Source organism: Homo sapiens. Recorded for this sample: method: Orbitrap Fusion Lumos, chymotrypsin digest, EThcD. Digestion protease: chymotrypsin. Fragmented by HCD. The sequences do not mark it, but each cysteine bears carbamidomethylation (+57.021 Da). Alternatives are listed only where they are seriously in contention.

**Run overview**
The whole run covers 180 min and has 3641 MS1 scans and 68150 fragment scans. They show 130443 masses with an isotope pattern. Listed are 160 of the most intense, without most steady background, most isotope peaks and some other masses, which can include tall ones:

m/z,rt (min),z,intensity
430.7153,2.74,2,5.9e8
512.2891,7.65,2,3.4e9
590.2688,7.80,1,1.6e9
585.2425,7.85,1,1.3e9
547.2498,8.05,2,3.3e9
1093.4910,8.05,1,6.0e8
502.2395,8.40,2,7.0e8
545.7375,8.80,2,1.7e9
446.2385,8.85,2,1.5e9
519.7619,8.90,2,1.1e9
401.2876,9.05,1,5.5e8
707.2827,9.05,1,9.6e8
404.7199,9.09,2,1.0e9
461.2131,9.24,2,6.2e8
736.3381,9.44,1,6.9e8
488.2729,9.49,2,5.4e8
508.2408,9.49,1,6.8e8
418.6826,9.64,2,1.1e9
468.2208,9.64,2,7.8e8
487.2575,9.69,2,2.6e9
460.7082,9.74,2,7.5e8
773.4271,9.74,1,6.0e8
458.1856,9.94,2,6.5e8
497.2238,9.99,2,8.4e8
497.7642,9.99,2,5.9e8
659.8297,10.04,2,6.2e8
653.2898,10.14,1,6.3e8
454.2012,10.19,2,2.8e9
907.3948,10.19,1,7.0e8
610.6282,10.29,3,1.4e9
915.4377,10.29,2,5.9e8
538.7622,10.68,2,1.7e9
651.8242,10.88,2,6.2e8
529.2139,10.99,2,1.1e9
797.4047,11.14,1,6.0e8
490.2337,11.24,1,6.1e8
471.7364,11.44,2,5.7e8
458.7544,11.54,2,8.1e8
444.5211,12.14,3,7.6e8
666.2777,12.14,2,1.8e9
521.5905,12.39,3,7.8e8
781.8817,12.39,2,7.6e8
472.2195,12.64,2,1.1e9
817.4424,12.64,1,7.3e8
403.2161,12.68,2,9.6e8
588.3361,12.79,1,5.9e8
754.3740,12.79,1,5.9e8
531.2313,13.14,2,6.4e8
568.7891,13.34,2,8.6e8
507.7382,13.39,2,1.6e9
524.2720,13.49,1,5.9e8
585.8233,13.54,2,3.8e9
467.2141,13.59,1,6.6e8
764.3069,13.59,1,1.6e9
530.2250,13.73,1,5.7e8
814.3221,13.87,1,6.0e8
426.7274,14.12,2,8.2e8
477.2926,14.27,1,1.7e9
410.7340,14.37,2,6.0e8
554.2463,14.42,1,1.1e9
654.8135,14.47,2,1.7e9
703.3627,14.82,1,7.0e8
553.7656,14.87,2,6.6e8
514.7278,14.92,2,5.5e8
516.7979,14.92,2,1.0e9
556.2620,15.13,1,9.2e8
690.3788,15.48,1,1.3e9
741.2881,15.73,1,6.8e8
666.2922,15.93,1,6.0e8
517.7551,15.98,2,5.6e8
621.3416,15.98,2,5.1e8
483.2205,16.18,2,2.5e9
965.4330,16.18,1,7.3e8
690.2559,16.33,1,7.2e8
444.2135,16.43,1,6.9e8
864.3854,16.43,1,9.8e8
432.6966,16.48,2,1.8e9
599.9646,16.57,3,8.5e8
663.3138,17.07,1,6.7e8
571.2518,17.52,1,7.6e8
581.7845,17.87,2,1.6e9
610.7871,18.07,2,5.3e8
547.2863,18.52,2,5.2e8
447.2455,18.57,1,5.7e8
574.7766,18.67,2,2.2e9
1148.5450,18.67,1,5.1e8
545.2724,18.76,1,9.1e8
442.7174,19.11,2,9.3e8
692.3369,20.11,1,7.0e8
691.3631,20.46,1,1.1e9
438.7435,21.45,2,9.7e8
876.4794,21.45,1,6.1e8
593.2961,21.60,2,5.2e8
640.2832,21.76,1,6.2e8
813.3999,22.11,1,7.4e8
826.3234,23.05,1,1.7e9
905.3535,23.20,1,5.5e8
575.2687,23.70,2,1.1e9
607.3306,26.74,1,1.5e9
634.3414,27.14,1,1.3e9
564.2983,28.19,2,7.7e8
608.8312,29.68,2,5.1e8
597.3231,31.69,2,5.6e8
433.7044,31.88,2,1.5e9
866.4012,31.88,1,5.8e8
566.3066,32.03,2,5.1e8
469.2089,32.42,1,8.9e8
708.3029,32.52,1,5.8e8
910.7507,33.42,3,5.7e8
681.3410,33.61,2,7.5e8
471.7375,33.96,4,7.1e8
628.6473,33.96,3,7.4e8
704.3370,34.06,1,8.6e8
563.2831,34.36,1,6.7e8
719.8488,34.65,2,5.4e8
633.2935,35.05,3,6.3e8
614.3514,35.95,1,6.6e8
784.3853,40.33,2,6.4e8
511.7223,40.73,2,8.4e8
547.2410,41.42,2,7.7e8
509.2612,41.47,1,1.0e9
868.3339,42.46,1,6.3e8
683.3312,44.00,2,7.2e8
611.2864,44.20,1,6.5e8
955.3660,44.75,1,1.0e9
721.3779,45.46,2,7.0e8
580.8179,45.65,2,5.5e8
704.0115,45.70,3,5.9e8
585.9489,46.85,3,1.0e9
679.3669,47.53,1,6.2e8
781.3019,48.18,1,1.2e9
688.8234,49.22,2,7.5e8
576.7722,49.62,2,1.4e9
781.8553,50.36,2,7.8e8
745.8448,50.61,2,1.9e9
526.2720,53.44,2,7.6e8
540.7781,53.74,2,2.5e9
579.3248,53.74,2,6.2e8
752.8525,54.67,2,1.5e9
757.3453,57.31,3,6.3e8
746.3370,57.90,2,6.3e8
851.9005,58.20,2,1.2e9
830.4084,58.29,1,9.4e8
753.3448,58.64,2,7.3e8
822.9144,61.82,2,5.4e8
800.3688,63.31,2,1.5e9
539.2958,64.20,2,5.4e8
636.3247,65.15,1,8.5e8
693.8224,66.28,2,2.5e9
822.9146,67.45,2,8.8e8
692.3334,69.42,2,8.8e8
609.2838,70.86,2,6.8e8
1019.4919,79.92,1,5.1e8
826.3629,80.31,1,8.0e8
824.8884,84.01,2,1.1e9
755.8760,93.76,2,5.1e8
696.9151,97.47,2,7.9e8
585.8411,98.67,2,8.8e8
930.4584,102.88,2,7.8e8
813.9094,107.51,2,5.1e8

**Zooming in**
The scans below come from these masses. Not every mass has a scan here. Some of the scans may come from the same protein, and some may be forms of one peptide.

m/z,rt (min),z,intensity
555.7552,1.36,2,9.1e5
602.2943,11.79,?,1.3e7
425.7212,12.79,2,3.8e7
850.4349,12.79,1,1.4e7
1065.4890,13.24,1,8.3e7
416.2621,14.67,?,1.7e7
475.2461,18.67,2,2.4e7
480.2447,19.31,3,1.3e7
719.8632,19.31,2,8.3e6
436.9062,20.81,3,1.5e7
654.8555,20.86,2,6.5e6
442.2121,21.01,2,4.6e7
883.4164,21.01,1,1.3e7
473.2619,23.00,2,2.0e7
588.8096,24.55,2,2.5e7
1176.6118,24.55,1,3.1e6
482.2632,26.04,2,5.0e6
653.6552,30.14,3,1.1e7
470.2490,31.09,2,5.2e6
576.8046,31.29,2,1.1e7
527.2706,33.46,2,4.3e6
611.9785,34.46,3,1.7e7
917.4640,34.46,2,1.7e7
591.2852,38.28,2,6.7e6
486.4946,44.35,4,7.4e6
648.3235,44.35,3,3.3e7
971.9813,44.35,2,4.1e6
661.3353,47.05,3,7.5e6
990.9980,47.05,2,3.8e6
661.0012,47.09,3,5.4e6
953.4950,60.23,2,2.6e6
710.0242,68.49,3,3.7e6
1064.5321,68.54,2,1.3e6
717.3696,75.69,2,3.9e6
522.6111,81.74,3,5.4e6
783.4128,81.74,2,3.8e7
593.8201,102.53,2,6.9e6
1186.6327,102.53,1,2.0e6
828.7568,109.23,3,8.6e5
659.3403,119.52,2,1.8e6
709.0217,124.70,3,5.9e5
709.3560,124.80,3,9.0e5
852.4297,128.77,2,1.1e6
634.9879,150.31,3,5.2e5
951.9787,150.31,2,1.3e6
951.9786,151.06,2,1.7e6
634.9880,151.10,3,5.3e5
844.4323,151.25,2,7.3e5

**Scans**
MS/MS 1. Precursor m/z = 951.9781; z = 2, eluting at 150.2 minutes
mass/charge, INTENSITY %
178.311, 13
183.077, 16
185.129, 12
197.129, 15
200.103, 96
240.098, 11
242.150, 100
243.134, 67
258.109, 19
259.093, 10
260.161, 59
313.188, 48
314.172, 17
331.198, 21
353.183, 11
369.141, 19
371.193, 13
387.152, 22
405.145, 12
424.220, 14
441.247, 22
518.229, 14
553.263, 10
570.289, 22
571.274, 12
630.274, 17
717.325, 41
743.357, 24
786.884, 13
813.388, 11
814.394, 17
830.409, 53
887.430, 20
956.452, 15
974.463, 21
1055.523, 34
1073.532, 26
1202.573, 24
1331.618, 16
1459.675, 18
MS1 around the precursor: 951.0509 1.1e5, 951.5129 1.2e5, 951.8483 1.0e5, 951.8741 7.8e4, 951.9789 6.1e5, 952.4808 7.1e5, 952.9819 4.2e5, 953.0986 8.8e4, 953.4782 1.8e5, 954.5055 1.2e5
What each peak is:
260.161,y2
331.198,y3
200.103,b2
313.188,b3
441.247,b4
570.289,b5
717.325,b6
830.409,b7
887.430,b8
974.463,b9
1073.532,b10
1202.573,b11
1331.618,b12
1459.675,b13
242.150,y2-H2O
243.134,y2-NH3
314.172,y3-NH3
183.077,b2-NH3
424.220,b4-NH3
553.263,b5-NH3
813.388,b7-NH3
956.452,b9-H2O
1055.523,b10-H2O
185.129,int LA
240.098,int QE-H2O
258.109,int QE
259.093,int EE
353.183,int IQE-H2O
369.141,int EEQ-H2O
371.193,int IQE
387.152,int EEQ
405.145,int QEM(ox)
518.229,int IQEM(ox)
Candidates: {"AQIQEM(ox)IGSVEEQLAQL": 0.99}
From: Keratin, type I cytoskeletal 14 (KRT14, P02533) (or a close relative), a common contaminant

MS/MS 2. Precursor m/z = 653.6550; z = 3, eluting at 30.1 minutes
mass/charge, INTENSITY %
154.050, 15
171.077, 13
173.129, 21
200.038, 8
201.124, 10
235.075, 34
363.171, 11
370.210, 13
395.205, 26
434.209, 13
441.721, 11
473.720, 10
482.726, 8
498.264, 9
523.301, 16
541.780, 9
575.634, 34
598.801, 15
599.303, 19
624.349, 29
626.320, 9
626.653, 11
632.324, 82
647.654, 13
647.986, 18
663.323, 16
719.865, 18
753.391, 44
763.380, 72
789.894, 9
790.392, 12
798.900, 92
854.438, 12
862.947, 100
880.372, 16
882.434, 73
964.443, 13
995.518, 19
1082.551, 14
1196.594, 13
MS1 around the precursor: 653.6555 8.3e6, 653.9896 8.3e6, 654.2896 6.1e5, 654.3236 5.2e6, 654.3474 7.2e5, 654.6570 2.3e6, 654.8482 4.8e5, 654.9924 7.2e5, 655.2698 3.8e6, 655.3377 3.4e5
What each peak is:
395.205,y3
523.301,y4
624.349,y5
753.391,y6
882.434,y7
441.721,y7++
995.518,y8
498.264,y8++
1082.551,y9
541.780,y9++
1196.594,y10
598.801,y10++
663.323,y11++
719.865,y12++
798.900,y14++
862.947,y15++
575.634,y15+++
235.075,b2
363.171,b3
434.209,b4
964.443,b9
482.726,b9++
789.894,y14-H2O++
790.392,y14-NH3++
854.438,y15-NH3++
171.077,b2-CH4SO
370.210,b4-CH4SO
473.720,b9-H2O++
632.324,prec-CH4SO+++
647.654,prec-H2O+++
647.986,prec-NH3+++
173.129,int SL-CO
201.124,int SL
599.303,y10++ isotope
Candidates: {"SM(ox)KASLENSLEETKGRY": 0.99}
From: Keratin, type I cytoskeletal 14 (KRT14, P02533) (or a close relative), a common contaminant

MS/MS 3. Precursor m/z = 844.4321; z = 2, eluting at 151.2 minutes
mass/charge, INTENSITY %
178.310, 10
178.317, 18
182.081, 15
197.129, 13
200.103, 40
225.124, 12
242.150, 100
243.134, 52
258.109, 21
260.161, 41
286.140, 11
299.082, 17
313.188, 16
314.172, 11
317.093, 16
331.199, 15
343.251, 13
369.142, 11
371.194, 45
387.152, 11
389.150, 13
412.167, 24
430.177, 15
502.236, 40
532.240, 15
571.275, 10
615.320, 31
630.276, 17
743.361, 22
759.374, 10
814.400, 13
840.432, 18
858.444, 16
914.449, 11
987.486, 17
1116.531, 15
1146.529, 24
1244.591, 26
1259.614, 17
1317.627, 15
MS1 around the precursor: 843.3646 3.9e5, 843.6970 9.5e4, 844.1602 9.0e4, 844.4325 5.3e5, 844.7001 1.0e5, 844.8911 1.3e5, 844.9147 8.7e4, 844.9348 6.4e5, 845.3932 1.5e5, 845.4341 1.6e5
Relative to scan 1, this peptide measures about 215.09 Da lighter. Recurring here: that scan's y2 and y3. Moved by the same mass: scan 1's b6 to 502.236 (b4 here), b7 to 615.320 (b5 here), b9 to 759.374 (b7 here), b10 to 858.444 (b8 here), b11 to 987.486 (b9 here).
What each peak is:
260.161,y2
331.199,y3
242.150,b2
371.194,b3
502.236,b4
615.320,b5
759.374,b7
858.444,b8
987.486,b9
1116.531,b10
1244.591,b11
243.134,y2-NH3
313.188,y3-H2O
314.172,y3-NH3
225.124,b2-NH3
840.432,b8-H2O
200.103,int AQ
258.109,int QE
369.142,int EEQ-H2O
387.152,int EEQ
389.150,int QEM
Candidates: {"IQEMIGSVEEQLAQL": 0.99}
From: Keratin, type I cytoskeletal 14 (KRT14, P02533) (or a close relative), a common contaminant

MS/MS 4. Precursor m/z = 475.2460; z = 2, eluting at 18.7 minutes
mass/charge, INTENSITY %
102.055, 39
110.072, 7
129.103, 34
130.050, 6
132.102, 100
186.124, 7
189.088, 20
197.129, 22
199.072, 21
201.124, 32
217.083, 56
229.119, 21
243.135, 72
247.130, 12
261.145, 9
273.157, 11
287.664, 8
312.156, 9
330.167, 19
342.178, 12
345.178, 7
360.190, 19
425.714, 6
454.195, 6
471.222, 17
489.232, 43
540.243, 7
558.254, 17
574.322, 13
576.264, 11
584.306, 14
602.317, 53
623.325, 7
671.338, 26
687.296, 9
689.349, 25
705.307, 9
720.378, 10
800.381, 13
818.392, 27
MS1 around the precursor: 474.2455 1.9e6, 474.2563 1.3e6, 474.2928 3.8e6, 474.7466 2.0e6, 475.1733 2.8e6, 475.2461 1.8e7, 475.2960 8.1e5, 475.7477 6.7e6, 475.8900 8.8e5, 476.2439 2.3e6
What each peak is:
132.102,y1
261.145,y2
273.157,b3
360.190,b4
489.232,b5
602.317,b6
689.349,b7
345.178,b7++
818.392,b8
243.135,y2-H2O
330.167,y3-H2O
342.178,b4-H2O
471.222,b5-H2O
584.306,b6-H2O
671.338,b7-H2O
800.381,b8-H2O
574.322,a6
186.124,int GK
189.088,int SE-CO
199.072,int SE-H2O
201.124,int IS
217.083,int SE
102.055,E immonium
Candidates: {"SGKSEISEL": 0.99}
From: Keratin, type I cytoskeletal 14 (KRT14, P02533) (or a close relative), a common contaminant

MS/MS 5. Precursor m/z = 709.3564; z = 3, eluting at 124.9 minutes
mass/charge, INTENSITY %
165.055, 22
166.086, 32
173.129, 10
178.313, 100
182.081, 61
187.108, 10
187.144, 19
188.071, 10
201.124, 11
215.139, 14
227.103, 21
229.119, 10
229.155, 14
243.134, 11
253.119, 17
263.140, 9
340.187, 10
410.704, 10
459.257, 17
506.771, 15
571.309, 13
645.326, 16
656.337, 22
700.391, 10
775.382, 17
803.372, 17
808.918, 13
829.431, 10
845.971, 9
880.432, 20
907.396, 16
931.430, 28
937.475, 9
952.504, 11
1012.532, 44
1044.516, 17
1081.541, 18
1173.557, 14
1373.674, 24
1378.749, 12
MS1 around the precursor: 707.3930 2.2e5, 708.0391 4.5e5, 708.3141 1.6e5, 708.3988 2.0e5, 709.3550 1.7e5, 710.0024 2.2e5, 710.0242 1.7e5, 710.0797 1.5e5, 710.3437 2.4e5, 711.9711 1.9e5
What each peak is:
182.081,y1
253.119,y2
952.504,y8
1081.541,y9
656.337,b6
803.372,b7
931.430,b8
1044.516,b9
1173.557,b10
1373.674,b12
880.432,b15++
775.382,a7
Candidates: {"ARADLEM(ox)QIESLKEELAY via the M+1 peak": 0.99}
From: Keratin, type I cytoskeletal 14 (KRT14, P02533) (or a close relative), a common contaminant

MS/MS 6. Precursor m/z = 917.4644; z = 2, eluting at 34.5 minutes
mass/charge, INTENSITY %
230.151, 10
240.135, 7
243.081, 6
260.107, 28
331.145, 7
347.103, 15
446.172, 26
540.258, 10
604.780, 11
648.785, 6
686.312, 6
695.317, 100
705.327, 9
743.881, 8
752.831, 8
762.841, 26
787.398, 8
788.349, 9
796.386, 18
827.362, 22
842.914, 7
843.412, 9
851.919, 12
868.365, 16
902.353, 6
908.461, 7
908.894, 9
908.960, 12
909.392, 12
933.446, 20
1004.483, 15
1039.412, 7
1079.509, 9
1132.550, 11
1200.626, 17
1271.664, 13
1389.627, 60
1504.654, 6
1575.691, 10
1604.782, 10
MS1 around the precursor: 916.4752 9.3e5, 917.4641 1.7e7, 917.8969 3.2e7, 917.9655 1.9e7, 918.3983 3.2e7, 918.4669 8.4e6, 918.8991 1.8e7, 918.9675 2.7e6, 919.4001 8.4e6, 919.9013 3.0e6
What each peak is:
1604.782,y14
230.151,b2
1200.626,b10
1271.664,b11
743.881,b13++
787.398,b14++
851.919,b15++
842.914,b15-H2O++
843.412,b15-NH3++
908.461,prec-H2O++
908.960,prec-NH3++
Candidates: {"TKTEELNREVATNSEL": 0.90}
From: Keratin, type I cytoskeletal 14 (KRT14, P02533) (or a close relative), a common contaminant
Another precursor seems to contribute: VCADPCQAHRTLDEY (2+), giving b2 260.107, b3 331.145, b4 446.172, y6 796.386, b8 902.353, y7 933.446, y8 1004.483, b9 1039.412, y9 1132.550, y11 1389.627, y12 1504.654, y13 1575.691

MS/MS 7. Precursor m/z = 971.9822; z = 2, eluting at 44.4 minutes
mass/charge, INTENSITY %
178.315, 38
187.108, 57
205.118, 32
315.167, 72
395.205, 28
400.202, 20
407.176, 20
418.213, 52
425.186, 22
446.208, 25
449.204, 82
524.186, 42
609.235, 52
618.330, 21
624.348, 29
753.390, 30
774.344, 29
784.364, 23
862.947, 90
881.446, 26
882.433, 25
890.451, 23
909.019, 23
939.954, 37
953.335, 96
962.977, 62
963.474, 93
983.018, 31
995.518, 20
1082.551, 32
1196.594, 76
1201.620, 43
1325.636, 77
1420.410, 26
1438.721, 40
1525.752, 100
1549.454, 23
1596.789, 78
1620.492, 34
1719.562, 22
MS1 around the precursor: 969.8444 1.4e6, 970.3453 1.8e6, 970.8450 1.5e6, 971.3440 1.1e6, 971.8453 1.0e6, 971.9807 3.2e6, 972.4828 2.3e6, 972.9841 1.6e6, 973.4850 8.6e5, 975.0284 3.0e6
Against scan 2, this peptide measures about 15.99 Da lighter. The peaks in common include that scan's y3, y5, y6, y7, y8, y9, y10 and y15++. Moved by the same mass: scan 2's b4 to 418.213.
What each peak is:
395.205,y3
624.348,y5
753.390,y6
882.433,y7
995.518,y8
1082.551,y9
1196.594,y10
1325.636,y11
1438.721,y12
1525.752,y13
1596.789,y14
862.947,y15++
418.213,b4
618.330,b6
881.446,b16++
400.202,b4-H2O
962.977,prec-H2O++
963.474,prec-NH3++
315.167,int NSL
Candidates: {"SMKASLENSLEETKGRY": 0.99}
From: Keratin, type I cytoskeletal 14 (KRT14, P02533) (or a close relative), a common contaminant

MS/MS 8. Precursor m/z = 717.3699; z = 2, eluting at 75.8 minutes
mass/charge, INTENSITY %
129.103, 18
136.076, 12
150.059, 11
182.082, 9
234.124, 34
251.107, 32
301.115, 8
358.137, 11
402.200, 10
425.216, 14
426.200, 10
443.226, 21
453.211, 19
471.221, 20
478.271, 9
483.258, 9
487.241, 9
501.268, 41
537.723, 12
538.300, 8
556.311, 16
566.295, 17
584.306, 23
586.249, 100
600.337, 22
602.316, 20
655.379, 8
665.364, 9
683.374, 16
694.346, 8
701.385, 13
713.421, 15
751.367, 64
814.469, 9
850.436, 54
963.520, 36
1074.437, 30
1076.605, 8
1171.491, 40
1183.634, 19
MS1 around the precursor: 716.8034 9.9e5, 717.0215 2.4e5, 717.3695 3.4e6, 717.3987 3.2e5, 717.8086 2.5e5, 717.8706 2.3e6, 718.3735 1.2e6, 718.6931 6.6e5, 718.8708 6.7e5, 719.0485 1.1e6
What each peak is:
150.059,y1
251.107,y2
478.271,y4
694.346,y6
751.367,y7
850.436,y8
963.520,y9
1076.605,y10
301.115,b4
358.137,b5
471.221,b6
584.306,b7
683.374,b8
1183.634,b13
453.211,b6-H2O
566.295,b7-H2O
665.364,b8-H2O
443.226,a6
556.311,a7
655.379,a8
402.200,int GSEK
Candidates: {"AGGDGLLVGSEKVTM": 0.99}
From: Keratin, type I cytoskeletal 14 (KRT14, P02533) (or a close relative), a common contaminant

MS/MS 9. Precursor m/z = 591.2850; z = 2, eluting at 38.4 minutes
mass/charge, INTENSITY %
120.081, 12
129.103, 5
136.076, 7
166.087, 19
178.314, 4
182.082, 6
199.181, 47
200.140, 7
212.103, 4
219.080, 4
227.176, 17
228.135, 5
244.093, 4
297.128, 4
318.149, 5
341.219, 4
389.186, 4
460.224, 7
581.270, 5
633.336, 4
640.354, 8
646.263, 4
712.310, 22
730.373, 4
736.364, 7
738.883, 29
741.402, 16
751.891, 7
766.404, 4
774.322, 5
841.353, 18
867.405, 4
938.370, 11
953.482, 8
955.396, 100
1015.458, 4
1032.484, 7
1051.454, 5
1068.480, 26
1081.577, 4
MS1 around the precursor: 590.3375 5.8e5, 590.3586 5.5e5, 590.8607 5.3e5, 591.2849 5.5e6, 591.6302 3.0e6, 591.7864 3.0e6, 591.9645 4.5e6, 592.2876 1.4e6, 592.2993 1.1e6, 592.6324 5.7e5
What each peak is:
182.082,y1
581.270,y4
712.310,y5
841.353,y6
955.396,y7
1068.480,y8
227.176,b2
341.219,b3
938.370,y7-NH3
1051.454,y8-NH3
199.181,a2
200.140,int LN-CO
228.135,int LN
244.093,int NE
136.076,Y immonium
Candidates: {"ILNEMRDQY": 0.99}
From: Keratin, type I cytoskeletal 14 (KRT14, P02533) (or a close relative), a common contaminant

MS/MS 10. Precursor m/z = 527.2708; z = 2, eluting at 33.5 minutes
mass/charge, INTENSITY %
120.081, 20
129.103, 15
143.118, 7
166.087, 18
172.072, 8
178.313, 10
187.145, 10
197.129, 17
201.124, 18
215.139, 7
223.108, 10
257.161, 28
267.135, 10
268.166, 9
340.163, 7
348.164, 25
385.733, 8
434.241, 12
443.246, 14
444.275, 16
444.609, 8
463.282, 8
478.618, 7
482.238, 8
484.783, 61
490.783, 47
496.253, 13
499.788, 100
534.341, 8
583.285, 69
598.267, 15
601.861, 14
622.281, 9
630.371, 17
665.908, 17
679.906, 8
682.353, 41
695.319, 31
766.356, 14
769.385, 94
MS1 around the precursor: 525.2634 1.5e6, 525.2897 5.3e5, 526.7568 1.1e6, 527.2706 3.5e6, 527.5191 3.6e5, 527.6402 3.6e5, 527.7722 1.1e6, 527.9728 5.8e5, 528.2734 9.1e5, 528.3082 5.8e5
What each peak is:
166.087,y1
496.253,y4
583.285,y5
682.353,y6
769.385,y7
172.072,b3
120.081,F immonium
Candidates: {"GGGLSVSSSRF": 0.90, "GGGLSVSSRFS": 0.05}
From: Keratin, type I cytoskeletal 14 (KRT14, P02533) (or a close relative), a common contaminant

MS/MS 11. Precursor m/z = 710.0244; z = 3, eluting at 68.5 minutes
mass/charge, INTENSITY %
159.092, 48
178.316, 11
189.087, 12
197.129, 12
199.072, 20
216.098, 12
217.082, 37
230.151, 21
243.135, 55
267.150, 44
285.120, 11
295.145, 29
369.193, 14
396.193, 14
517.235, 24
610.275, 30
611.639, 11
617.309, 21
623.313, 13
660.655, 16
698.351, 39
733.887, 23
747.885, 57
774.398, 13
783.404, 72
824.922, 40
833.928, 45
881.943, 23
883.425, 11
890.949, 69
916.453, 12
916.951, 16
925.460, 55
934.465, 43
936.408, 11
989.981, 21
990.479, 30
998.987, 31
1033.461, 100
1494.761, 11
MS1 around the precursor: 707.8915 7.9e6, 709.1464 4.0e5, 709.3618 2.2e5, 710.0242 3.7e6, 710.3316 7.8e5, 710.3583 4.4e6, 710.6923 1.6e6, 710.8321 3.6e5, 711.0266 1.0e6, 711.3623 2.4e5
Against scan 6, this peptide measures about 294.14 Da heavier. Shifted by that mass, divided by the ion's charge: scan 6's b10 to 1494.761 (b12 here), b13++ to 890.949 (b15++ here), b14++ to 934.465 (b16++ here), b15++ to 998.987 (b17++ here).
What each peak is:
295.145,b2
396.193,b3
883.425,b7
698.351,b11++
1494.761,b12
747.885,b12++
783.404,b13++
833.928,b14++
890.949,b15++
934.465,b16++
998.987,b17++
243.135,y2-H2O
774.398,b13-H2O++
824.922,b14-H2O++
881.943,b15-H2O++
925.460,b16-H2O++
989.981,b17-H2O++
990.479,b17-NH3++
267.150,a2
189.087,int SE-CO
199.072,int SE-H2O
216.098,int TN
217.082,int SE
230.151,int TK
Candidates: {"FFTKTEELNREVATNSEL": 0.99}
From: Keratin, type I cytoskeletal 14 (KRT14, P02533) (or a close relative), a common contaminant

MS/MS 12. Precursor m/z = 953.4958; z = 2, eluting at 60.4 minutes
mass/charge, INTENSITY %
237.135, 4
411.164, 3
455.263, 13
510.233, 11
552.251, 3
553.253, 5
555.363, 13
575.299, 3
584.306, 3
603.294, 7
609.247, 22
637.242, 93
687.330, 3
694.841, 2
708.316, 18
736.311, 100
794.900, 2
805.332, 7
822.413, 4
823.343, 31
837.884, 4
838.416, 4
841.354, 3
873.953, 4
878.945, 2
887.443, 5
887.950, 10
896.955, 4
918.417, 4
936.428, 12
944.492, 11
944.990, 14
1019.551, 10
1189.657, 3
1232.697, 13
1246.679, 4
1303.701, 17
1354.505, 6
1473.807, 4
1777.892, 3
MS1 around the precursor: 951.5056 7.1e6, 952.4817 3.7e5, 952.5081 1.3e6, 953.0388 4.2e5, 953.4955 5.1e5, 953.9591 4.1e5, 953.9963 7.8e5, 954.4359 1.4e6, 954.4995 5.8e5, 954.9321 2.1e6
What each peak is:
1019.551,y11
1189.657,y13
1246.679,y14
1303.701,y15
1473.807,y17
1777.892,y20
603.294,b6
887.443,b10
694.841,b16++
794.900,b18++
838.416,b19++
887.950,b20++
878.945,b20-H2O++
575.299,a6
944.492,prec-H2O++
944.990,prec-NH3++
Candidates: {"KGSCGIGGGIGGGSSRISSVL": 0.99}
From: Keratin, type I cytoskeletal 14 (KRT14, P02533) (or a close relative), a common contaminant

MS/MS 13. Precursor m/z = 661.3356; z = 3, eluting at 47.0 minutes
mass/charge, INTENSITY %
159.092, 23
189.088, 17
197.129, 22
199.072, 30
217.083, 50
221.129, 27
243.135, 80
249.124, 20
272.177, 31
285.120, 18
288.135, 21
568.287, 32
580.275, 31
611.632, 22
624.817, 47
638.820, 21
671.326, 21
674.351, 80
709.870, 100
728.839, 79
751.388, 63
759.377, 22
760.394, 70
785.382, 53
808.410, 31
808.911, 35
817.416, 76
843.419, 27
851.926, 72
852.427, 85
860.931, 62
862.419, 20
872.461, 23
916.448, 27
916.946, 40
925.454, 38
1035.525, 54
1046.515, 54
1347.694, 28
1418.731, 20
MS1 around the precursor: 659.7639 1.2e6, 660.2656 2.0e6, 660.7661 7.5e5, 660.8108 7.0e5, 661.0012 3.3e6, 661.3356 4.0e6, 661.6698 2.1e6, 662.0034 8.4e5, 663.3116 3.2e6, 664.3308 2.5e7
What each peak is:
862.419,y8
249.124,b2
624.817,b10++
1347.694,b11
674.351,b11++
1418.731,b12
709.870,b12++
760.394,b13++
817.416,b14++
860.931,b15++
925.454,b16++
243.135,y2-H2O
751.388,b13-H2O++
808.410,b14-H2O++
851.926,b15-H2O++
916.448,b16-H2O++
916.946,b16-NH3++
221.129,a2
189.088,int SE-CO
199.072,int SE-H2O
217.083,int SE
808.911,b14-H2O++ isotope
852.427,b15-H2O++ isotope
Candidates: {"FTKTEELNREVATNSEL via the M+1 peak": 0.99}
From: Keratin, type I cytoskeletal 14 (KRT14, P02533) (or a close relative), a common contaminant

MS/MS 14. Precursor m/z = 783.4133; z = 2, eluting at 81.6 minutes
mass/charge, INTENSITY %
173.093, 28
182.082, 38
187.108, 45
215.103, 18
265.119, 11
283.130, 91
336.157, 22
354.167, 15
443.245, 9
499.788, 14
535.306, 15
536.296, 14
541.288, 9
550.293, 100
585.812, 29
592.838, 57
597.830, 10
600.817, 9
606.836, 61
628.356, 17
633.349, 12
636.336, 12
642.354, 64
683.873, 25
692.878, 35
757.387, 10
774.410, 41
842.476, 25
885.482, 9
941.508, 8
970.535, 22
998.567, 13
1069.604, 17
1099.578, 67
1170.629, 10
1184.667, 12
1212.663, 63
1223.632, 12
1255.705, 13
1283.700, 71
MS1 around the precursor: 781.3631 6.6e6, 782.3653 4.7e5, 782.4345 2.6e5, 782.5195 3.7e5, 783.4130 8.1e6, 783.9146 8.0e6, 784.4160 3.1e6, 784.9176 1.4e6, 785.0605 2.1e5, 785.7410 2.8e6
What each peak is:
182.082,y1
283.130,y2
354.167,y3
1223.632,y10
215.103,b2
842.476,b7
970.535,b8
1099.578,b9
550.293,b9++
1212.663,b10
606.836,b10++
1283.700,b11
642.354,b11++
692.878,b12++
265.119,y2-H2O
336.157,y3-H2O
541.288,b9-H2O++
597.830,b10-H2O++
633.349,b11-H2O++
683.873,b12-H2O++
187.108,a2
1184.667,a10
1255.705,a11
774.410,prec-H2O++
173.093,int AT
Candidates: {"DVKTRLEQEIATY": 0.99}
From: Keratin, type I cytoskeletal 14 (KRT14, P02533) (or a close relative), a common contaminant

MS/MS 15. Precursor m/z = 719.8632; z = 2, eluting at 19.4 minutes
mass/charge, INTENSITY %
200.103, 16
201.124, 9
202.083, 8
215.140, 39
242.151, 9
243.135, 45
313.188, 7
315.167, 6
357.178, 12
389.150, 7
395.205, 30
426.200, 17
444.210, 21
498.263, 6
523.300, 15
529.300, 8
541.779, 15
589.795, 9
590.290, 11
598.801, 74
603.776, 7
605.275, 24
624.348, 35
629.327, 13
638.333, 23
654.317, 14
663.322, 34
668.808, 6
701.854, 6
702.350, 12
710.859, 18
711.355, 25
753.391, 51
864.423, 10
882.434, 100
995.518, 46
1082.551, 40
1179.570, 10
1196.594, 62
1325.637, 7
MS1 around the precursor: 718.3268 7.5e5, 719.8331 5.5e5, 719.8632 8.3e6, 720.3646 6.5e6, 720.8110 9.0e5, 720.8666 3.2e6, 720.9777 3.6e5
Against scan 7, this peptide measures about 504.24 Da lighter. Shared peaks include scan 7's y3, y5, y6, y7, y8, y9, y10 and y11. Shifted by that mass, divided by the ion's charge: that scan's b16++ to 629.327 (b11++ here).
What each peak is:
395.205,y3
523.300,y4
624.348,y5
753.391,y6
882.434,y7
995.518,y8
498.263,y8++
1082.551,y9
541.779,y9++
1196.594,y10
598.801,y10++
1325.637,y11
663.322,y11++
243.135,b2
357.178,b3
444.210,b4
629.327,b11++
864.423,y7-H2O
1179.570,y10-NH3
589.795,y10-H2O++
590.290,y10-NH3++
654.317,y11-H2O++
426.200,b4-H2O
215.140,a2
710.859,prec-H2O++
711.355,prec-NH3++
201.124,int SL
202.083,int NS
315.167,int NSL
Candidates: {"LENSLEETKGRY": 0.99}
From: Keratin, type I cytoskeletal 14 (KRT14, P02533) (or a close relative), a common contaminant

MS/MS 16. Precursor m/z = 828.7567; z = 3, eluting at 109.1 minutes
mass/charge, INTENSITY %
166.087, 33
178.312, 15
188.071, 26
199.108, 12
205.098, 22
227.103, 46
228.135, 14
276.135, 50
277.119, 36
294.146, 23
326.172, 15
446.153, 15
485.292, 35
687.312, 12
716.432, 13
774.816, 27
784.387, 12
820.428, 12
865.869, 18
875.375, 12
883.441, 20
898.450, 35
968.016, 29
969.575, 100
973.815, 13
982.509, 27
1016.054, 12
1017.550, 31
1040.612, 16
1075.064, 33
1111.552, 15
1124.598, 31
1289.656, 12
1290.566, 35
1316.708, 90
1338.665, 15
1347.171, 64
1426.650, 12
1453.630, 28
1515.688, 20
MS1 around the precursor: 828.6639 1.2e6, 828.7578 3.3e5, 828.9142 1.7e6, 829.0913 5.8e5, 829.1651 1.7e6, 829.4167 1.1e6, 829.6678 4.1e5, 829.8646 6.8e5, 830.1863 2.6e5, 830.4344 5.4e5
What each peak is:
716.432,y6
969.575,y9
485.292,y9++
1040.612,y10
883.441,b9
982.509,b10
1111.552,b11
687.312,b13++
1515.688,b15
1426.650,b14-H2O
Candidates: {"RGQVGGDVNVEM(ox)DAAPGVDLSRIL": 0.90}
From: Keratin, type I cytoskeletal 14 (KRT14, P02533) (or a close relative), a common contaminant

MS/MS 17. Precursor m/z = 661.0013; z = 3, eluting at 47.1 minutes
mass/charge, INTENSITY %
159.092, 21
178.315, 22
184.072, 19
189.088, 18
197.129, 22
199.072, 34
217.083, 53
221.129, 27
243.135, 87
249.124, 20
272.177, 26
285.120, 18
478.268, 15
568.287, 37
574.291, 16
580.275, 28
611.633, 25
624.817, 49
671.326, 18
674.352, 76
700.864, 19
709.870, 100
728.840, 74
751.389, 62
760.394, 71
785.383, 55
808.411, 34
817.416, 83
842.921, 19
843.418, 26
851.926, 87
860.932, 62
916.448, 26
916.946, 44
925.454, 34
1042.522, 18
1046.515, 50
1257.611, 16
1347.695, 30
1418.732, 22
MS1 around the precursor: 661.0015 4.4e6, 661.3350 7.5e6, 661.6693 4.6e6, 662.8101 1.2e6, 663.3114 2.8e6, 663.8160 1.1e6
Relative to scan 6, this peptide measures about 147.07 Da heavier. Moved by the same mass, divided by the ion's charge: that scan's b10 to 1347.695 (b11 here), b11 to 1418.732 (b12 here), b13++ to 817.416 (b14++ here), b14++ to 860.932 (b15++ here), b15++ to 925.454 (b16++ here).
What each peak is:
249.124,b2
478.268,b4
624.817,b10++
1347.695,b11
674.352,b11++
1418.732,b12
709.870,b12++
760.394,b13++
817.416,b14++
860.932,b15++
925.454,b16++
243.135,y2-H2O
700.864,b12-H2O++
751.389,b13-H2O++
808.411,b14-H2O++
851.926,b15-H2O++
916.448,b16-H2O++
916.946,b16-NH3++
221.129,a2
189.088,int SE-CO
199.072,int SE-H2O
217.083,int SE
Candidates: {"FTKTEELNREVATNSEL": 0.99}
From: Keratin, type I cytoskeletal 14 (KRT14, P02533) (or a close relative), a common contaminant

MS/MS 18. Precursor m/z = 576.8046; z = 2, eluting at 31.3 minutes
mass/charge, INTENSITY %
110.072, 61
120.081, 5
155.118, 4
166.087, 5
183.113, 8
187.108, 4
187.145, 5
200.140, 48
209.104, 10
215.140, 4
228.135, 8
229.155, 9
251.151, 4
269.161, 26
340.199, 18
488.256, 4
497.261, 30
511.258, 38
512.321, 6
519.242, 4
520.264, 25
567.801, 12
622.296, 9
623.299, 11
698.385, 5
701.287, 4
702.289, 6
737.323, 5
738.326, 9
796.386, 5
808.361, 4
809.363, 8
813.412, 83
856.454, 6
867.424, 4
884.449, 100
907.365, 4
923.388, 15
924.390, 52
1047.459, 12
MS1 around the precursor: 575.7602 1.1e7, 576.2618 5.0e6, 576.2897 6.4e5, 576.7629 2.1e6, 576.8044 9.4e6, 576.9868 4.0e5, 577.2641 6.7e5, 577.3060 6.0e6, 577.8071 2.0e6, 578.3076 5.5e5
What each peak is:
269.161,y2
340.199,y3
512.321,b4
698.385,b6
813.412,b7
884.449,b8
511.258,b9++
251.151,y2-H2O
796.386,b7-NH3
867.424,b8-NH3
856.454,a8
567.801,prec-H2O++
209.104,int AH
110.072,H immonium
Candidates: {"RLLEGEDAHL": 0.99}
From: Keratin, type I cytoskeletal 14 (KRT14, P02533) (or a close relative), a common contaminant

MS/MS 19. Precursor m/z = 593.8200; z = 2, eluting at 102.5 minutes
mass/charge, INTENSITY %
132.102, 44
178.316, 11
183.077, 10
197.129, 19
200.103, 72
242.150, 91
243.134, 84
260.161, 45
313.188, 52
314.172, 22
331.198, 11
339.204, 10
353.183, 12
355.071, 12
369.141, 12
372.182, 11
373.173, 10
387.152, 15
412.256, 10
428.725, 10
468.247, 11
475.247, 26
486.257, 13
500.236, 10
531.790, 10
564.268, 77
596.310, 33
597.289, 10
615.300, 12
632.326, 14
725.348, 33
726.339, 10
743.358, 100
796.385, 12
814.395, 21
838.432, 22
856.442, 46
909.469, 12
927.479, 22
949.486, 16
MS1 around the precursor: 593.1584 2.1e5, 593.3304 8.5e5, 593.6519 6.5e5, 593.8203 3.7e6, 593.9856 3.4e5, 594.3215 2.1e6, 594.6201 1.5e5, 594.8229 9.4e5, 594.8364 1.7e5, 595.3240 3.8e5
Against scan 3, the neutral mass is about 501.22 Da lighter. Recurring here: that scan's y2 and y3. Moved by the same mass: scan 3's b9 to 486.257 (b5 here), b10 to 615.300 (b6 here), b11 to 743.358 (b7 here).
What each peak is:
132.102,y1
260.161,y2
331.198,y3
486.257,b5
615.300,b6
743.358,b7
856.442,b8
927.479,b9
242.150,y2-H2O
243.134,y2-NH3
313.188,y3-H2O
314.172,y3-NH3
339.204,b4-H2O
468.247,b5-H2O
597.289,b6-H2O
725.348,b7-H2O
838.432,b8-H2O
909.469,b9-H2O
200.103,int AQ
369.141,int EEQ-H2O
373.173,int GSVE
387.152,int EEQ
500.236,int EEQL
Candidates: {"IGSVEEQLAQL": 0.99}
From: Keratin, type I cytoskeletal 14 (KRT14, P02533) (or a close relative), a common contaminant

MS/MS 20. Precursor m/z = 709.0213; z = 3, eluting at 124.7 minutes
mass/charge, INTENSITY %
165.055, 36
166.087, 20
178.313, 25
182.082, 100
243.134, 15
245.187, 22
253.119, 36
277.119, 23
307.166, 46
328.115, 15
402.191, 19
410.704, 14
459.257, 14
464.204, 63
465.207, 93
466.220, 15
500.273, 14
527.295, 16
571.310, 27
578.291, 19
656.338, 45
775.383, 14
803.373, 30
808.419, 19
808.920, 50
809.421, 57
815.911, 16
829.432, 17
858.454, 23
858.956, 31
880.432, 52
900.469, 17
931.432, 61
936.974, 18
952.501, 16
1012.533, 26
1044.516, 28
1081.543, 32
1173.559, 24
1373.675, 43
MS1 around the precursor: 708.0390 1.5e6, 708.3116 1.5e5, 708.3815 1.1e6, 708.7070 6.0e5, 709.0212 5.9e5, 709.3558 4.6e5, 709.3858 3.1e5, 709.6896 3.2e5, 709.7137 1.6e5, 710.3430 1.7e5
What each peak is:
182.082,y1
253.119,y2
952.501,y8
1081.543,y9
527.295,b5
656.338,b6
803.373,b7
402.191,b7++
931.432,b8
466.220,b8++
1044.516,b9
1173.559,b10
1373.675,b12
815.911,b14++
880.432,b15++
936.974,b16++
775.383,a7
243.134,int LE
500.273,int LKEE
Candidates: {"ARADLEM(ox)QIESLKEELAY": 0.99}
From: Keratin, type I cytoskeletal 14 (KRT14, P02533) (or a close relative), a common contaminant

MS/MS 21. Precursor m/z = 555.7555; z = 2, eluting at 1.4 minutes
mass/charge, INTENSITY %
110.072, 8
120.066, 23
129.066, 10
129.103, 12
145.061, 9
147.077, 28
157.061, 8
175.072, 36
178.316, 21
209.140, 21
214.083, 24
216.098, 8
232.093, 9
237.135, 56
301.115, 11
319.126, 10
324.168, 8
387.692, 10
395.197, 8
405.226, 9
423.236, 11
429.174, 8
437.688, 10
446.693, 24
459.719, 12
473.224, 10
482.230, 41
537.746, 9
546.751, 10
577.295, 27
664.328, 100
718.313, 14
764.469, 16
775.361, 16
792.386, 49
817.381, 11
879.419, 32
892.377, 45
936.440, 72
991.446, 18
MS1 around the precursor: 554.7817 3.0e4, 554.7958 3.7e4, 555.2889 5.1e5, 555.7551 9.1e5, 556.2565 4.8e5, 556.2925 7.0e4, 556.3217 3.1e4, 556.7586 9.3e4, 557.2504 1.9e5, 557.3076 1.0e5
What each peak is:
120.066,y1
577.295,y5
664.328,y6
792.386,y7
879.419,y8
936.440,y9
175.072,b2
232.093,b3
319.126,b4
892.377,b9
446.693,b9++
991.446,b10
775.361,y7-NH3
387.692,y7-H2O++
459.719,y9-H2O++
157.061,b2-H2O
214.083,b3-H2O
301.115,b4-H2O
429.174,b5-H2O
437.688,b9-H2O++
147.077,a2
546.751,prec-H2O++
145.061,int SG
216.098,int SQ
Candidates: {"SSGSQSSRDVT": 0.99}
From: Keratin, type I cytoskeletal 14 (KRT14, P02533) (or a close relative), a common contaminant

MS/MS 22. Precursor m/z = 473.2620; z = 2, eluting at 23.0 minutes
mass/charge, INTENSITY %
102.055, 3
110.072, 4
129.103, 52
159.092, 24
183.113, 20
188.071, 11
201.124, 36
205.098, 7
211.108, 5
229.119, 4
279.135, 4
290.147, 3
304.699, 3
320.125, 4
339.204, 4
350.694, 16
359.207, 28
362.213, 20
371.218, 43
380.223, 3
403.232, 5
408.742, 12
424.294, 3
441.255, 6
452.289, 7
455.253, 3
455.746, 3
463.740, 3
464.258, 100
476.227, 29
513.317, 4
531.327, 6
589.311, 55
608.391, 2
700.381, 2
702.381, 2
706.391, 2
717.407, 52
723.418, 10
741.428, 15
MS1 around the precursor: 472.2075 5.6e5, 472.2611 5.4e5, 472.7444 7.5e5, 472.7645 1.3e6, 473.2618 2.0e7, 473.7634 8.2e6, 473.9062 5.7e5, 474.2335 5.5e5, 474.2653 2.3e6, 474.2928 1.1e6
What each peak is:
205.098,y1
320.125,y2
476.227,y3
589.311,y4
717.407,y5
359.207,y5++
408.742,y6++
229.119,b2
741.428,b6
371.218,b6++
700.381,y5-NH3
350.694,y5-NH3++
211.108,b2-H2O
339.204,b3-H2O
452.289,b4-H2O
608.391,b5-H2O
304.699,b5-H2O++
723.418,b6-H2O
362.213,b6-H2O++
102.055,a1
201.124,a2
464.258,prec-H2O++
513.317,int KIRD
159.092,W immonium
Candidates: {"EVKIRDW": 0.99}
From: Keratin, type I cytoskeletal 14 (KRT14, P02533) (or a close relative), a common contaminant

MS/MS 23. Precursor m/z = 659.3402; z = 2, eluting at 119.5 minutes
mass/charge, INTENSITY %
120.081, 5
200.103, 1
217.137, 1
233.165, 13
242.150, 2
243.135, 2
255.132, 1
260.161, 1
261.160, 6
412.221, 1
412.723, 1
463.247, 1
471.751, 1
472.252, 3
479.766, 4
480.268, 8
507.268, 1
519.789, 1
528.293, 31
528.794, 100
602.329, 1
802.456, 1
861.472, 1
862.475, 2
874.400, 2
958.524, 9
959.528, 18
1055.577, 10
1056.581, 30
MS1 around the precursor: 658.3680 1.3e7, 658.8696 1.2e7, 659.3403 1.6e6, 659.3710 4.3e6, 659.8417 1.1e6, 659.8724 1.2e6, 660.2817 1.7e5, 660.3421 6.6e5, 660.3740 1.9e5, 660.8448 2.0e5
What each peak is:
260.161,y2
874.400,b8
242.150,y2-H2O
243.135,y2-NH3
217.137,a2
Candidates: {"MIGSVEEQLAQL": 0.60}
From: Keratin, type I cytoskeletal 14 (KRT14, P02533) (or a close relative), a common contaminant, if the peptide is right

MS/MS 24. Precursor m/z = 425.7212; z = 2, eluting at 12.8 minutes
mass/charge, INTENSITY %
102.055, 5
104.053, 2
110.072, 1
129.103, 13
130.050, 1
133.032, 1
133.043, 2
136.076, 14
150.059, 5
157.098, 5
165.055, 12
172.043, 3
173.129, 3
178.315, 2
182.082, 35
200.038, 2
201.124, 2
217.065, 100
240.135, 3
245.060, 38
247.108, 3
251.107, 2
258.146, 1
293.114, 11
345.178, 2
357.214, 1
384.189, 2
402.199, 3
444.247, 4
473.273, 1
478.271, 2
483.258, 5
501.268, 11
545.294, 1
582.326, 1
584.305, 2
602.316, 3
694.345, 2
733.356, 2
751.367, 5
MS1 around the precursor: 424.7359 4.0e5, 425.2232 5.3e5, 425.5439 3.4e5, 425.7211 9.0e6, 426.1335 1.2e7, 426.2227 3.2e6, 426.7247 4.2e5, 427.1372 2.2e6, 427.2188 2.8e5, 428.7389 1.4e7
Compared with scan 8, this peptide measures about 583.30 Da lighter. Shared peaks include scan 8's y1, y2, y4, y6 and y7.
What each peak is:
150.059,y1
251.107,y2
478.271,y4
694.345,y6
751.367,y7
157.098,b2
501.268,b5
733.356,y7-H2O
483.258,b5-H2O
582.326,b6-H2O
129.103,a2
473.273,a5
102.055,E immonium
104.053,M immonium
Candidates: {"VGSEKVTM": 0.99}
From: Keratin, type I cytoskeletal 14 (KRT14, P02533) (or a close relative), a common contaminant

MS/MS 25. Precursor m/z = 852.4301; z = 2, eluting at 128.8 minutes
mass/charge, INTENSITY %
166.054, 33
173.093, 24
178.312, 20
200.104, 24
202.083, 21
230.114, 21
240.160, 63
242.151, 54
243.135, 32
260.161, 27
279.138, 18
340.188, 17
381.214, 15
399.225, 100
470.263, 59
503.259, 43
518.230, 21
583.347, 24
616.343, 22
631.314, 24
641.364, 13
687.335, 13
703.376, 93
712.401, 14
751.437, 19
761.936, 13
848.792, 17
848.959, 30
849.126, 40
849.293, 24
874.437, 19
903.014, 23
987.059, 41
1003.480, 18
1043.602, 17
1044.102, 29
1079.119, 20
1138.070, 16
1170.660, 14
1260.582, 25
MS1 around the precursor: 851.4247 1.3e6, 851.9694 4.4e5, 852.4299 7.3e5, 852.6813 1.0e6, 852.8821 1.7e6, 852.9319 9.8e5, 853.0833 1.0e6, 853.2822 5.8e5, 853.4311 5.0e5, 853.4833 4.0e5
Relative to scan 3, the neutral mass is about 16.00 Da heavier. Shared peaks include scan 3's b2 and y2. Moved by the same mass: scan 3's b4 to 518.230, b5 to 631.314, b8 to 874.437, b9 to 1003.480, b11 to 1260.582.
What each peak is:
260.161,y2
242.151,b2
518.230,b4
631.314,b5
874.437,b8
1003.480,b9
1260.582,b11
243.135,y2-NH3
Candidates: {"IQEM(ox)IGSVEEQLAQL": 0.99}
From: Keratin, type I cytoskeletal 14 (KRT14, P02533) (or a close relative), a common contaminant

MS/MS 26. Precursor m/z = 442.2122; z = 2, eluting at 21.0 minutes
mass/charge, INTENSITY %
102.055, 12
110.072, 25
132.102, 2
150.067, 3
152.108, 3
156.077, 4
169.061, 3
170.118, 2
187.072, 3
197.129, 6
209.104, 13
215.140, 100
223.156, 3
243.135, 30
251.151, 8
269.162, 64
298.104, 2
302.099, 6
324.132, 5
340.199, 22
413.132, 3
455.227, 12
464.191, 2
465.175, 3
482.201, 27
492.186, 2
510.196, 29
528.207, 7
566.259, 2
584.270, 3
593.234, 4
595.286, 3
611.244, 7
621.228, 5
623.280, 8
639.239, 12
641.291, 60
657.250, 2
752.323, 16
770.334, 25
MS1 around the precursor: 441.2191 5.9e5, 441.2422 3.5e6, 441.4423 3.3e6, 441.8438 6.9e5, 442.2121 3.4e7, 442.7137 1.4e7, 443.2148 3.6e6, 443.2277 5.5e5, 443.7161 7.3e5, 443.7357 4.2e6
Against scan 18, the neutral mass is about 269.18 Da lighter. Shared peaks include scan 18's y2 and y3. Shifted by that mass: scan 18's b4 to 243.135 (b2 here).
What each peak is:
132.102,y1
269.162,y2
340.199,y3
455.227,y4
584.270,y5
641.291,y6
770.334,y7
243.135,b2
752.323,b7
251.151,y2-H2O
566.259,y5-H2O
623.280,y6-H2O
215.140,a2
169.061,int EG-H2O
187.072,int EG
209.104,int AH
302.099,int GED
324.132,int DAH
102.055,E immonium
110.072,H immonium
Candidates: {"LEGEDAHL": 0.99}
From: Keratin, type I cytoskeletal 14 (KRT14, P02533) (or a close relative), a common contaminant

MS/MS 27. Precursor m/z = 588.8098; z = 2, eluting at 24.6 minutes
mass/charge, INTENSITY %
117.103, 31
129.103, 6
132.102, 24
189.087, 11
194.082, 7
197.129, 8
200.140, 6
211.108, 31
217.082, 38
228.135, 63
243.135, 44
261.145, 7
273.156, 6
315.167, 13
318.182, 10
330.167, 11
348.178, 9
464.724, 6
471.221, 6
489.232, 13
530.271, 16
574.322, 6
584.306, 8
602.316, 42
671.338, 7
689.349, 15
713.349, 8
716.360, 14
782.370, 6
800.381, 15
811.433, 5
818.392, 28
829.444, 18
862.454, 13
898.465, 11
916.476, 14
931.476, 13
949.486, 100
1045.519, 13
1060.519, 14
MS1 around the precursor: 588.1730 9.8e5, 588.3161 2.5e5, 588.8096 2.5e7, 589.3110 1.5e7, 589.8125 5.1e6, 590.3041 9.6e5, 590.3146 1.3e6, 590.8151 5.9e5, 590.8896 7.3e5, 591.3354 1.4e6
Against scan 4, the neutral mass is about 227.13 Da heavier. Recurring here: that scan's y1 and y2. Moved by the same mass: that scan's b5 to 716.360 (b7 here), b6 to 829.444 (b8 here), b7 to 916.476 (b9 here), b8 to 1045.519 (b10 here).
What each peak is:
132.102,y1
261.145,y2
348.178,y3
862.454,y8
949.486,y9
228.135,b2
315.167,b3
716.360,b7
829.444,b8
916.476,b9
1045.519,b10
243.135,y2-H2O
330.167,y3-H2O
931.476,y9-H2O
1060.519,y10-NH3
530.271,y10-H2O++
211.108,b2-NH3
811.433,b8-H2O
898.465,b9-H2O
200.140,a2
189.087,int SE-CO
217.082,int SE
273.156,int SGK
Candidates: {"VQSGKSEISEL": 0.99}
From: Keratin, type I cytoskeletal 14 (KRT14, P02533) (or a close relative), a common contaminant

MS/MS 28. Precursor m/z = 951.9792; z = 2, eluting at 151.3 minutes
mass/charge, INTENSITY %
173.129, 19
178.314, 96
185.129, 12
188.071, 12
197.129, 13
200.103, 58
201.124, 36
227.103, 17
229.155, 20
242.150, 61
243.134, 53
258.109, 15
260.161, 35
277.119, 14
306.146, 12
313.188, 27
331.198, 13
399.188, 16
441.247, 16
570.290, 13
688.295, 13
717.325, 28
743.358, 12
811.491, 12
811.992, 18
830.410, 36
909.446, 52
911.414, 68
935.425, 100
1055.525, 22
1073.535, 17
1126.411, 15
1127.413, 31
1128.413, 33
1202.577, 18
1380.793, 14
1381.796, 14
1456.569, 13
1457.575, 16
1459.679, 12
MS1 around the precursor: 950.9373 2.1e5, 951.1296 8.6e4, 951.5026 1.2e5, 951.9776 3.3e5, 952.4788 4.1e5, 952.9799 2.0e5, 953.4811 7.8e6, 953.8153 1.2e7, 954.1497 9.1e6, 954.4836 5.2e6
Same precursor as scan 1. Shared peaks include scan 1's b5, b6, b7, b10, b11, b13, y2 and y3.
What each peak is:
260.161,y2
331.198,y3
200.103,b2
313.188,b3
441.247,b4
570.290,b5
717.325,b6
830.410,b7
1073.535,b10
1202.577,b11
1459.679,b13
242.150,y2-H2O
243.134,y2-NH3
1055.525,b10-H2O
Candidates: {"AQIQEM(ox)IGSVEEQLAQL": 0.99}
From: Keratin, type I cytoskeletal 14 (KRT14, P02533) (or a close relative), a common contaminant

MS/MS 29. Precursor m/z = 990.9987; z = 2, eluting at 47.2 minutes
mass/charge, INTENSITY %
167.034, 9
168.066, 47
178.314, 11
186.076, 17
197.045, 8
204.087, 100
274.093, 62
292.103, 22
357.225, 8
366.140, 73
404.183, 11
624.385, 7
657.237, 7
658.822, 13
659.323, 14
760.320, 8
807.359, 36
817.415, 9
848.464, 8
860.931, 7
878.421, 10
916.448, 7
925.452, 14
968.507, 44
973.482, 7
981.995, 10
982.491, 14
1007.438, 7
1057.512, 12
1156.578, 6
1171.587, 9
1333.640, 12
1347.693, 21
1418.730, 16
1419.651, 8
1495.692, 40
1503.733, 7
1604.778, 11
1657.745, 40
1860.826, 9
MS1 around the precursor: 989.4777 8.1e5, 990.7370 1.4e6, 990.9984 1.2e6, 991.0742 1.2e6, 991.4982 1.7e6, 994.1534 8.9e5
Same neutral mass as scan 17, in a different charge state and at about the same time. Shared peaks include that scan's b11, b12, b14++, b15++ and b16++.
What each peak is:
1503.733,y13
1604.778,y14
1347.693,b11
1418.730,b12
817.415,b14++
860.931,b15++
925.452,b16++
916.448,b16-H2O++
981.995,prec-H2O++
982.491,prec-NH3++
Candidates: {"FTKTEELNREVATNSEL": 0.90}
From: Keratin, type I cytoskeletal 14 (KRT14, P02533) (or a close relative), a common contaminant

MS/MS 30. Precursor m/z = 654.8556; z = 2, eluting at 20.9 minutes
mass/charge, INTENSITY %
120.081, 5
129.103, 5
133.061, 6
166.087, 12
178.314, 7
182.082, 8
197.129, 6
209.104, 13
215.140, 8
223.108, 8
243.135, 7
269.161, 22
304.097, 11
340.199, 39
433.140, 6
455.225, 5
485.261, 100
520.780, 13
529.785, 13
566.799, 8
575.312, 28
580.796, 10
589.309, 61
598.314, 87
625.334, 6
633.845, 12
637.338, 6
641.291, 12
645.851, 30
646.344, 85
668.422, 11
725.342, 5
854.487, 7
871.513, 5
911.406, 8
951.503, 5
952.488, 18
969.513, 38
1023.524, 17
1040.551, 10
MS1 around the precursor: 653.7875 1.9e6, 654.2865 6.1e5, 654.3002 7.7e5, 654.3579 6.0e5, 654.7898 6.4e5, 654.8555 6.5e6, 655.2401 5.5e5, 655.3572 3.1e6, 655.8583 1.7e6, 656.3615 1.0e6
Against scan 18, the neutral mass is about 156.10 Da heavier. Recurring here: scan 18's y2 and y3. Shifted by that mass, divided by the ion's charge: that scan's b4 to 668.422 (b5 here), b6 to 854.487 (b7 here), b7 to 969.513 (b8 here), b8 to 1040.551 (b9 here), b9++ to 589.309 (b10++ here).
What each peak is:
269.161,y2
340.199,y3
455.225,y4
641.291,y6
668.422,b5
854.487,b7
969.513,b8
485.261,b8++
1040.551,b9
520.780,b9++
589.309,b10++
951.503,b8-H2O
952.488,b8-NH3
1023.524,b9-NH3
580.796,b10-NH3++
645.851,prec-H2O++
646.344,prec-NH3++
209.104,int AH
215.140,int LE-CO
243.135,int LE
Candidates: {"RRLLEGEDAHL": 0.99}
From: Keratin, type I cytoskeletal 14 (KRT14, P02533) (or a close relative), a common contaminant

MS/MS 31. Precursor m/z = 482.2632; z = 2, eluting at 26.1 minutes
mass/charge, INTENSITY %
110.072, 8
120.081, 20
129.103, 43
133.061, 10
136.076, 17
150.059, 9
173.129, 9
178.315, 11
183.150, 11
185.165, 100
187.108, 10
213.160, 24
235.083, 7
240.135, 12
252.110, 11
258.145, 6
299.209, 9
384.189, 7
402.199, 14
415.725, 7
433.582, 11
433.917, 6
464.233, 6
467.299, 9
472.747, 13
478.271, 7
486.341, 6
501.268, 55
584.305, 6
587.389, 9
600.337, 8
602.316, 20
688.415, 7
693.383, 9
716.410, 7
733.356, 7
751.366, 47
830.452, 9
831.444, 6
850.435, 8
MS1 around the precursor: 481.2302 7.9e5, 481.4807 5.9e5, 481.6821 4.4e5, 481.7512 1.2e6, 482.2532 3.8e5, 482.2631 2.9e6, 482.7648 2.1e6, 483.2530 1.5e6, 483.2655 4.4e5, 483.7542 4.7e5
Relative to scan 24, the neutral mass is about 113.08 Da heavier. The peaks in common include scan 24's y1, y4 and y7.
What each peak is:
150.059,y1
478.271,y4
751.366,y7
850.435,y8
213.160,b2
733.356,y7-H2O
185.165,a2
402.199,int GSEK
Candidates: {"LVGSEKVTM": 0.99}
From: Keratin, type I cytoskeletal 14 (KRT14, P02533) (or a close relative), a common contaminant

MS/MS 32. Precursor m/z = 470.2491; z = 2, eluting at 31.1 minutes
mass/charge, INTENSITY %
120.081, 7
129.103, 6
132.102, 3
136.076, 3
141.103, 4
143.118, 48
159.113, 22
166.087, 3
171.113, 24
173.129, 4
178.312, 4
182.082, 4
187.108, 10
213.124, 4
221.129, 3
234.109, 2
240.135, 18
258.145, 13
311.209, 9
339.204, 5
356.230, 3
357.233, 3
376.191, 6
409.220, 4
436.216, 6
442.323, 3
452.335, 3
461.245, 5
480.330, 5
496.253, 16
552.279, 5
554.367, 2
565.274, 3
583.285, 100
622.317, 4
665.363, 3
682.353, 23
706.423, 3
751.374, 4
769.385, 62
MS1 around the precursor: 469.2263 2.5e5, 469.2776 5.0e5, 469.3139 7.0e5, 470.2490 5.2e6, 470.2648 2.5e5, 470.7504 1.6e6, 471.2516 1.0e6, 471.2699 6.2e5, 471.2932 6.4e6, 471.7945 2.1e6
What each peak is:
409.220,y3
496.253,y4
583.285,y5
682.353,y6
769.385,y7
171.113,b2
258.145,b3
565.274,y5-H2O
751.374,y7-H2O
376.191,y7-H2O++
240.135,b3-H2O
339.204,b4-H2O
143.118,a2
461.245,prec-H2O++
159.113,int SV-CO
187.108,int SV
120.081,F immonium
Candidates: {"GLSVSSRFS": 0.75, "GLSVSSSRF": 0.15}

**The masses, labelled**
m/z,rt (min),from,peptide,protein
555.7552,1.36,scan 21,SSGSQSSRDVT,"KRT14 (or a close relative), a contaminant"
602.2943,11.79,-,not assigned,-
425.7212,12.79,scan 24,VGSEKVTM,"KRT14 (or a close relative), a contaminant"
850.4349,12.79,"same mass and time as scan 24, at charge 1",VGSEKVTM,"KRT14 (or a close relative), a contaminant"
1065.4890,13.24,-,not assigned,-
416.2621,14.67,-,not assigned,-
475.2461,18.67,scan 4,SGKSEISEL,"KRT14 (or a close relative), a contaminant"
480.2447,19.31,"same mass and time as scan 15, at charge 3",LENSLEETKGRY,"KRT14 (or a close relative), a contaminant"
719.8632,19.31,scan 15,LENSLEETKGRY,"KRT14 (or a close relative), a contaminant"
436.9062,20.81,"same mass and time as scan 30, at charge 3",RRLLEGEDAHL,"KRT14 (or a close relative), a contaminant"
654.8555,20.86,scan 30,RRLLEGEDAHL,"KRT14 (or a close relative), a contaminant"
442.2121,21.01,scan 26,LEGEDAHL,"KRT14 (or a close relative), a contaminant"
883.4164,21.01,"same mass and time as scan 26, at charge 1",LEGEDAHL,"KRT14 (or a close relative), a contaminant"
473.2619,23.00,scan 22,EVKIRDW,"KRT14 (or a close relative), a contaminant"
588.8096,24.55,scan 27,VQSGKSEISEL,"KRT14 (or a close relative), a contaminant"
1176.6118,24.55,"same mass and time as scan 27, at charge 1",VQSGKSEISEL,"KRT14 (or a close relative), a contaminant"
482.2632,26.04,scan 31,LVGSEKVTM,"KRT14 (or a close relative), a contaminant"
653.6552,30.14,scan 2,SM(ox)KASLENSLEETKGRY,"KRT14 (or a close relative), a contaminant"
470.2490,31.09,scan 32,GLSVSSRFS (uncertain),-
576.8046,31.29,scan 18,RLLEGEDAHL,"KRT14 (or a close relative), a contaminant"
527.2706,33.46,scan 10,GGGLSVSSSRF,"KRT14 (or a close relative), a contaminant"
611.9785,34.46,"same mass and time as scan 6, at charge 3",TKTEELNREVATNSEL,"KRT14 (or a close relative), a contaminant"
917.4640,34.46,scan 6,TKTEELNREVATNSEL,"KRT14 (or a close relative), a contaminant"
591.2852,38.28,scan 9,ILNEMRDQY,"KRT14 (or a close relative), a contaminant"
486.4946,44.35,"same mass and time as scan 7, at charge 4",SMKASLENSLEETKGRY,"KRT14 (or a close relative), a contaminant"
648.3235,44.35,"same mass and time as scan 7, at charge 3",SMKASLENSLEETKGRY,"KRT14 (or a close relative), a contaminant"
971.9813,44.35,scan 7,SMKASLENSLEETKGRY,"KRT14 (or a close relative), a contaminant"
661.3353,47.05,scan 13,FTKTEELNREVATNSEL via the M+1 peak,"KRT14 (or a close relative), a contaminant"
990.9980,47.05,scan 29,FTKTEELNREVATNSEL,"KRT14 (or a close relative), a contaminant"
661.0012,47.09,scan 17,FTKTEELNREVATNSEL,"KRT14 (or a close relative), a contaminant"
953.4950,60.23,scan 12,KGSCGIGGGIGGGSSRISSVL,"KRT14 (or a close relative), a contaminant"
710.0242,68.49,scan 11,FFTKTEELNREVATNSEL,"KRT14 (or a close relative), a contaminant"
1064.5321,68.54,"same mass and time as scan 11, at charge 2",FFTKTEELNREVATNSEL,"KRT14 (or a close relative), a contaminant"
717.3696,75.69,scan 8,AGGDGLLVGSEKVTM,"KRT14 (or a close relative), a contaminant"
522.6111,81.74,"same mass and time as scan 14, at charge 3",DVKTRLEQEIATY,"KRT14 (or a close relative), a contaminant"
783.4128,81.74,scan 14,DVKTRLEQEIATY,"KRT14 (or a close relative), a contaminant"
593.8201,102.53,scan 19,IGSVEEQLAQL,"KRT14 (or a close relative), a contaminant"
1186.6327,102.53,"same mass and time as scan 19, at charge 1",IGSVEEQLAQL,"KRT14 (or a close relative), a contaminant"
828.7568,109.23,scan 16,RGQVGGDVNVEM(ox)DAAPGVDLSRIL,"KRT14 (or a close relative), a contaminant"
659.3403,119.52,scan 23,MIGSVEEQLAQL (uncertain),"KRT14 (or a close relative), a contaminant, if the peptide is right"
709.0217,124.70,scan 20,ARADLEM(ox)QIESLKEELAY,"KRT14 (or a close relative), a contaminant"
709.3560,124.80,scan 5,ARADLEM(ox)QIESLKEELAY via the M+1 peak,"KRT14 (or a close relative), a contaminant"
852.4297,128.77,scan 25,IQEM(ox)IGSVEEQLAQL,"KRT14 (or a close relative), a contaminant"
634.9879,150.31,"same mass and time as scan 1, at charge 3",AQIQEM(ox)IGSVEEQLAQL,"KRT14 (or a close relative), a contaminant"
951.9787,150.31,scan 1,AQIQEM(ox)IGSVEEQLAQL,"KRT14 (or a close relative), a contaminant"
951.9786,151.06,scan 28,AQIQEM(ox)IGSVEEQLAQL,"KRT14 (or a close relative), a contaminant"
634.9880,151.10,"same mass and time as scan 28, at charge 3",AQIQEM(ox)IGSVEEQLAQL,"KRT14 (or a close relative), a contaminant"
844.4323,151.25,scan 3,IQEMIGSVEEQLAQL,"KRT14 (or a close relative), a contaminant"

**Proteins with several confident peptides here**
- Scans 1, 2, 3, 4, 5, 6, 7, 8, 9, 10, 11, 12, 13, 14, 15, 16, 17, 18, 19, 20, 21, 22, 24, 25, 26, 27, 28, 29, 30 and 31: 24 peptides of Keratin, type I cytoskeletal 14 (KRT14, P02533), a common contaminant. These scans cover residues 15-35, 47-57, 105-119, 144-150, 231-248, 261-291, 306-334, 350-366, 371-387, 403-426 and 432-442 of its 472 residues. 15 of the peptides could also come from a close relative. Scan 23 may belong here too.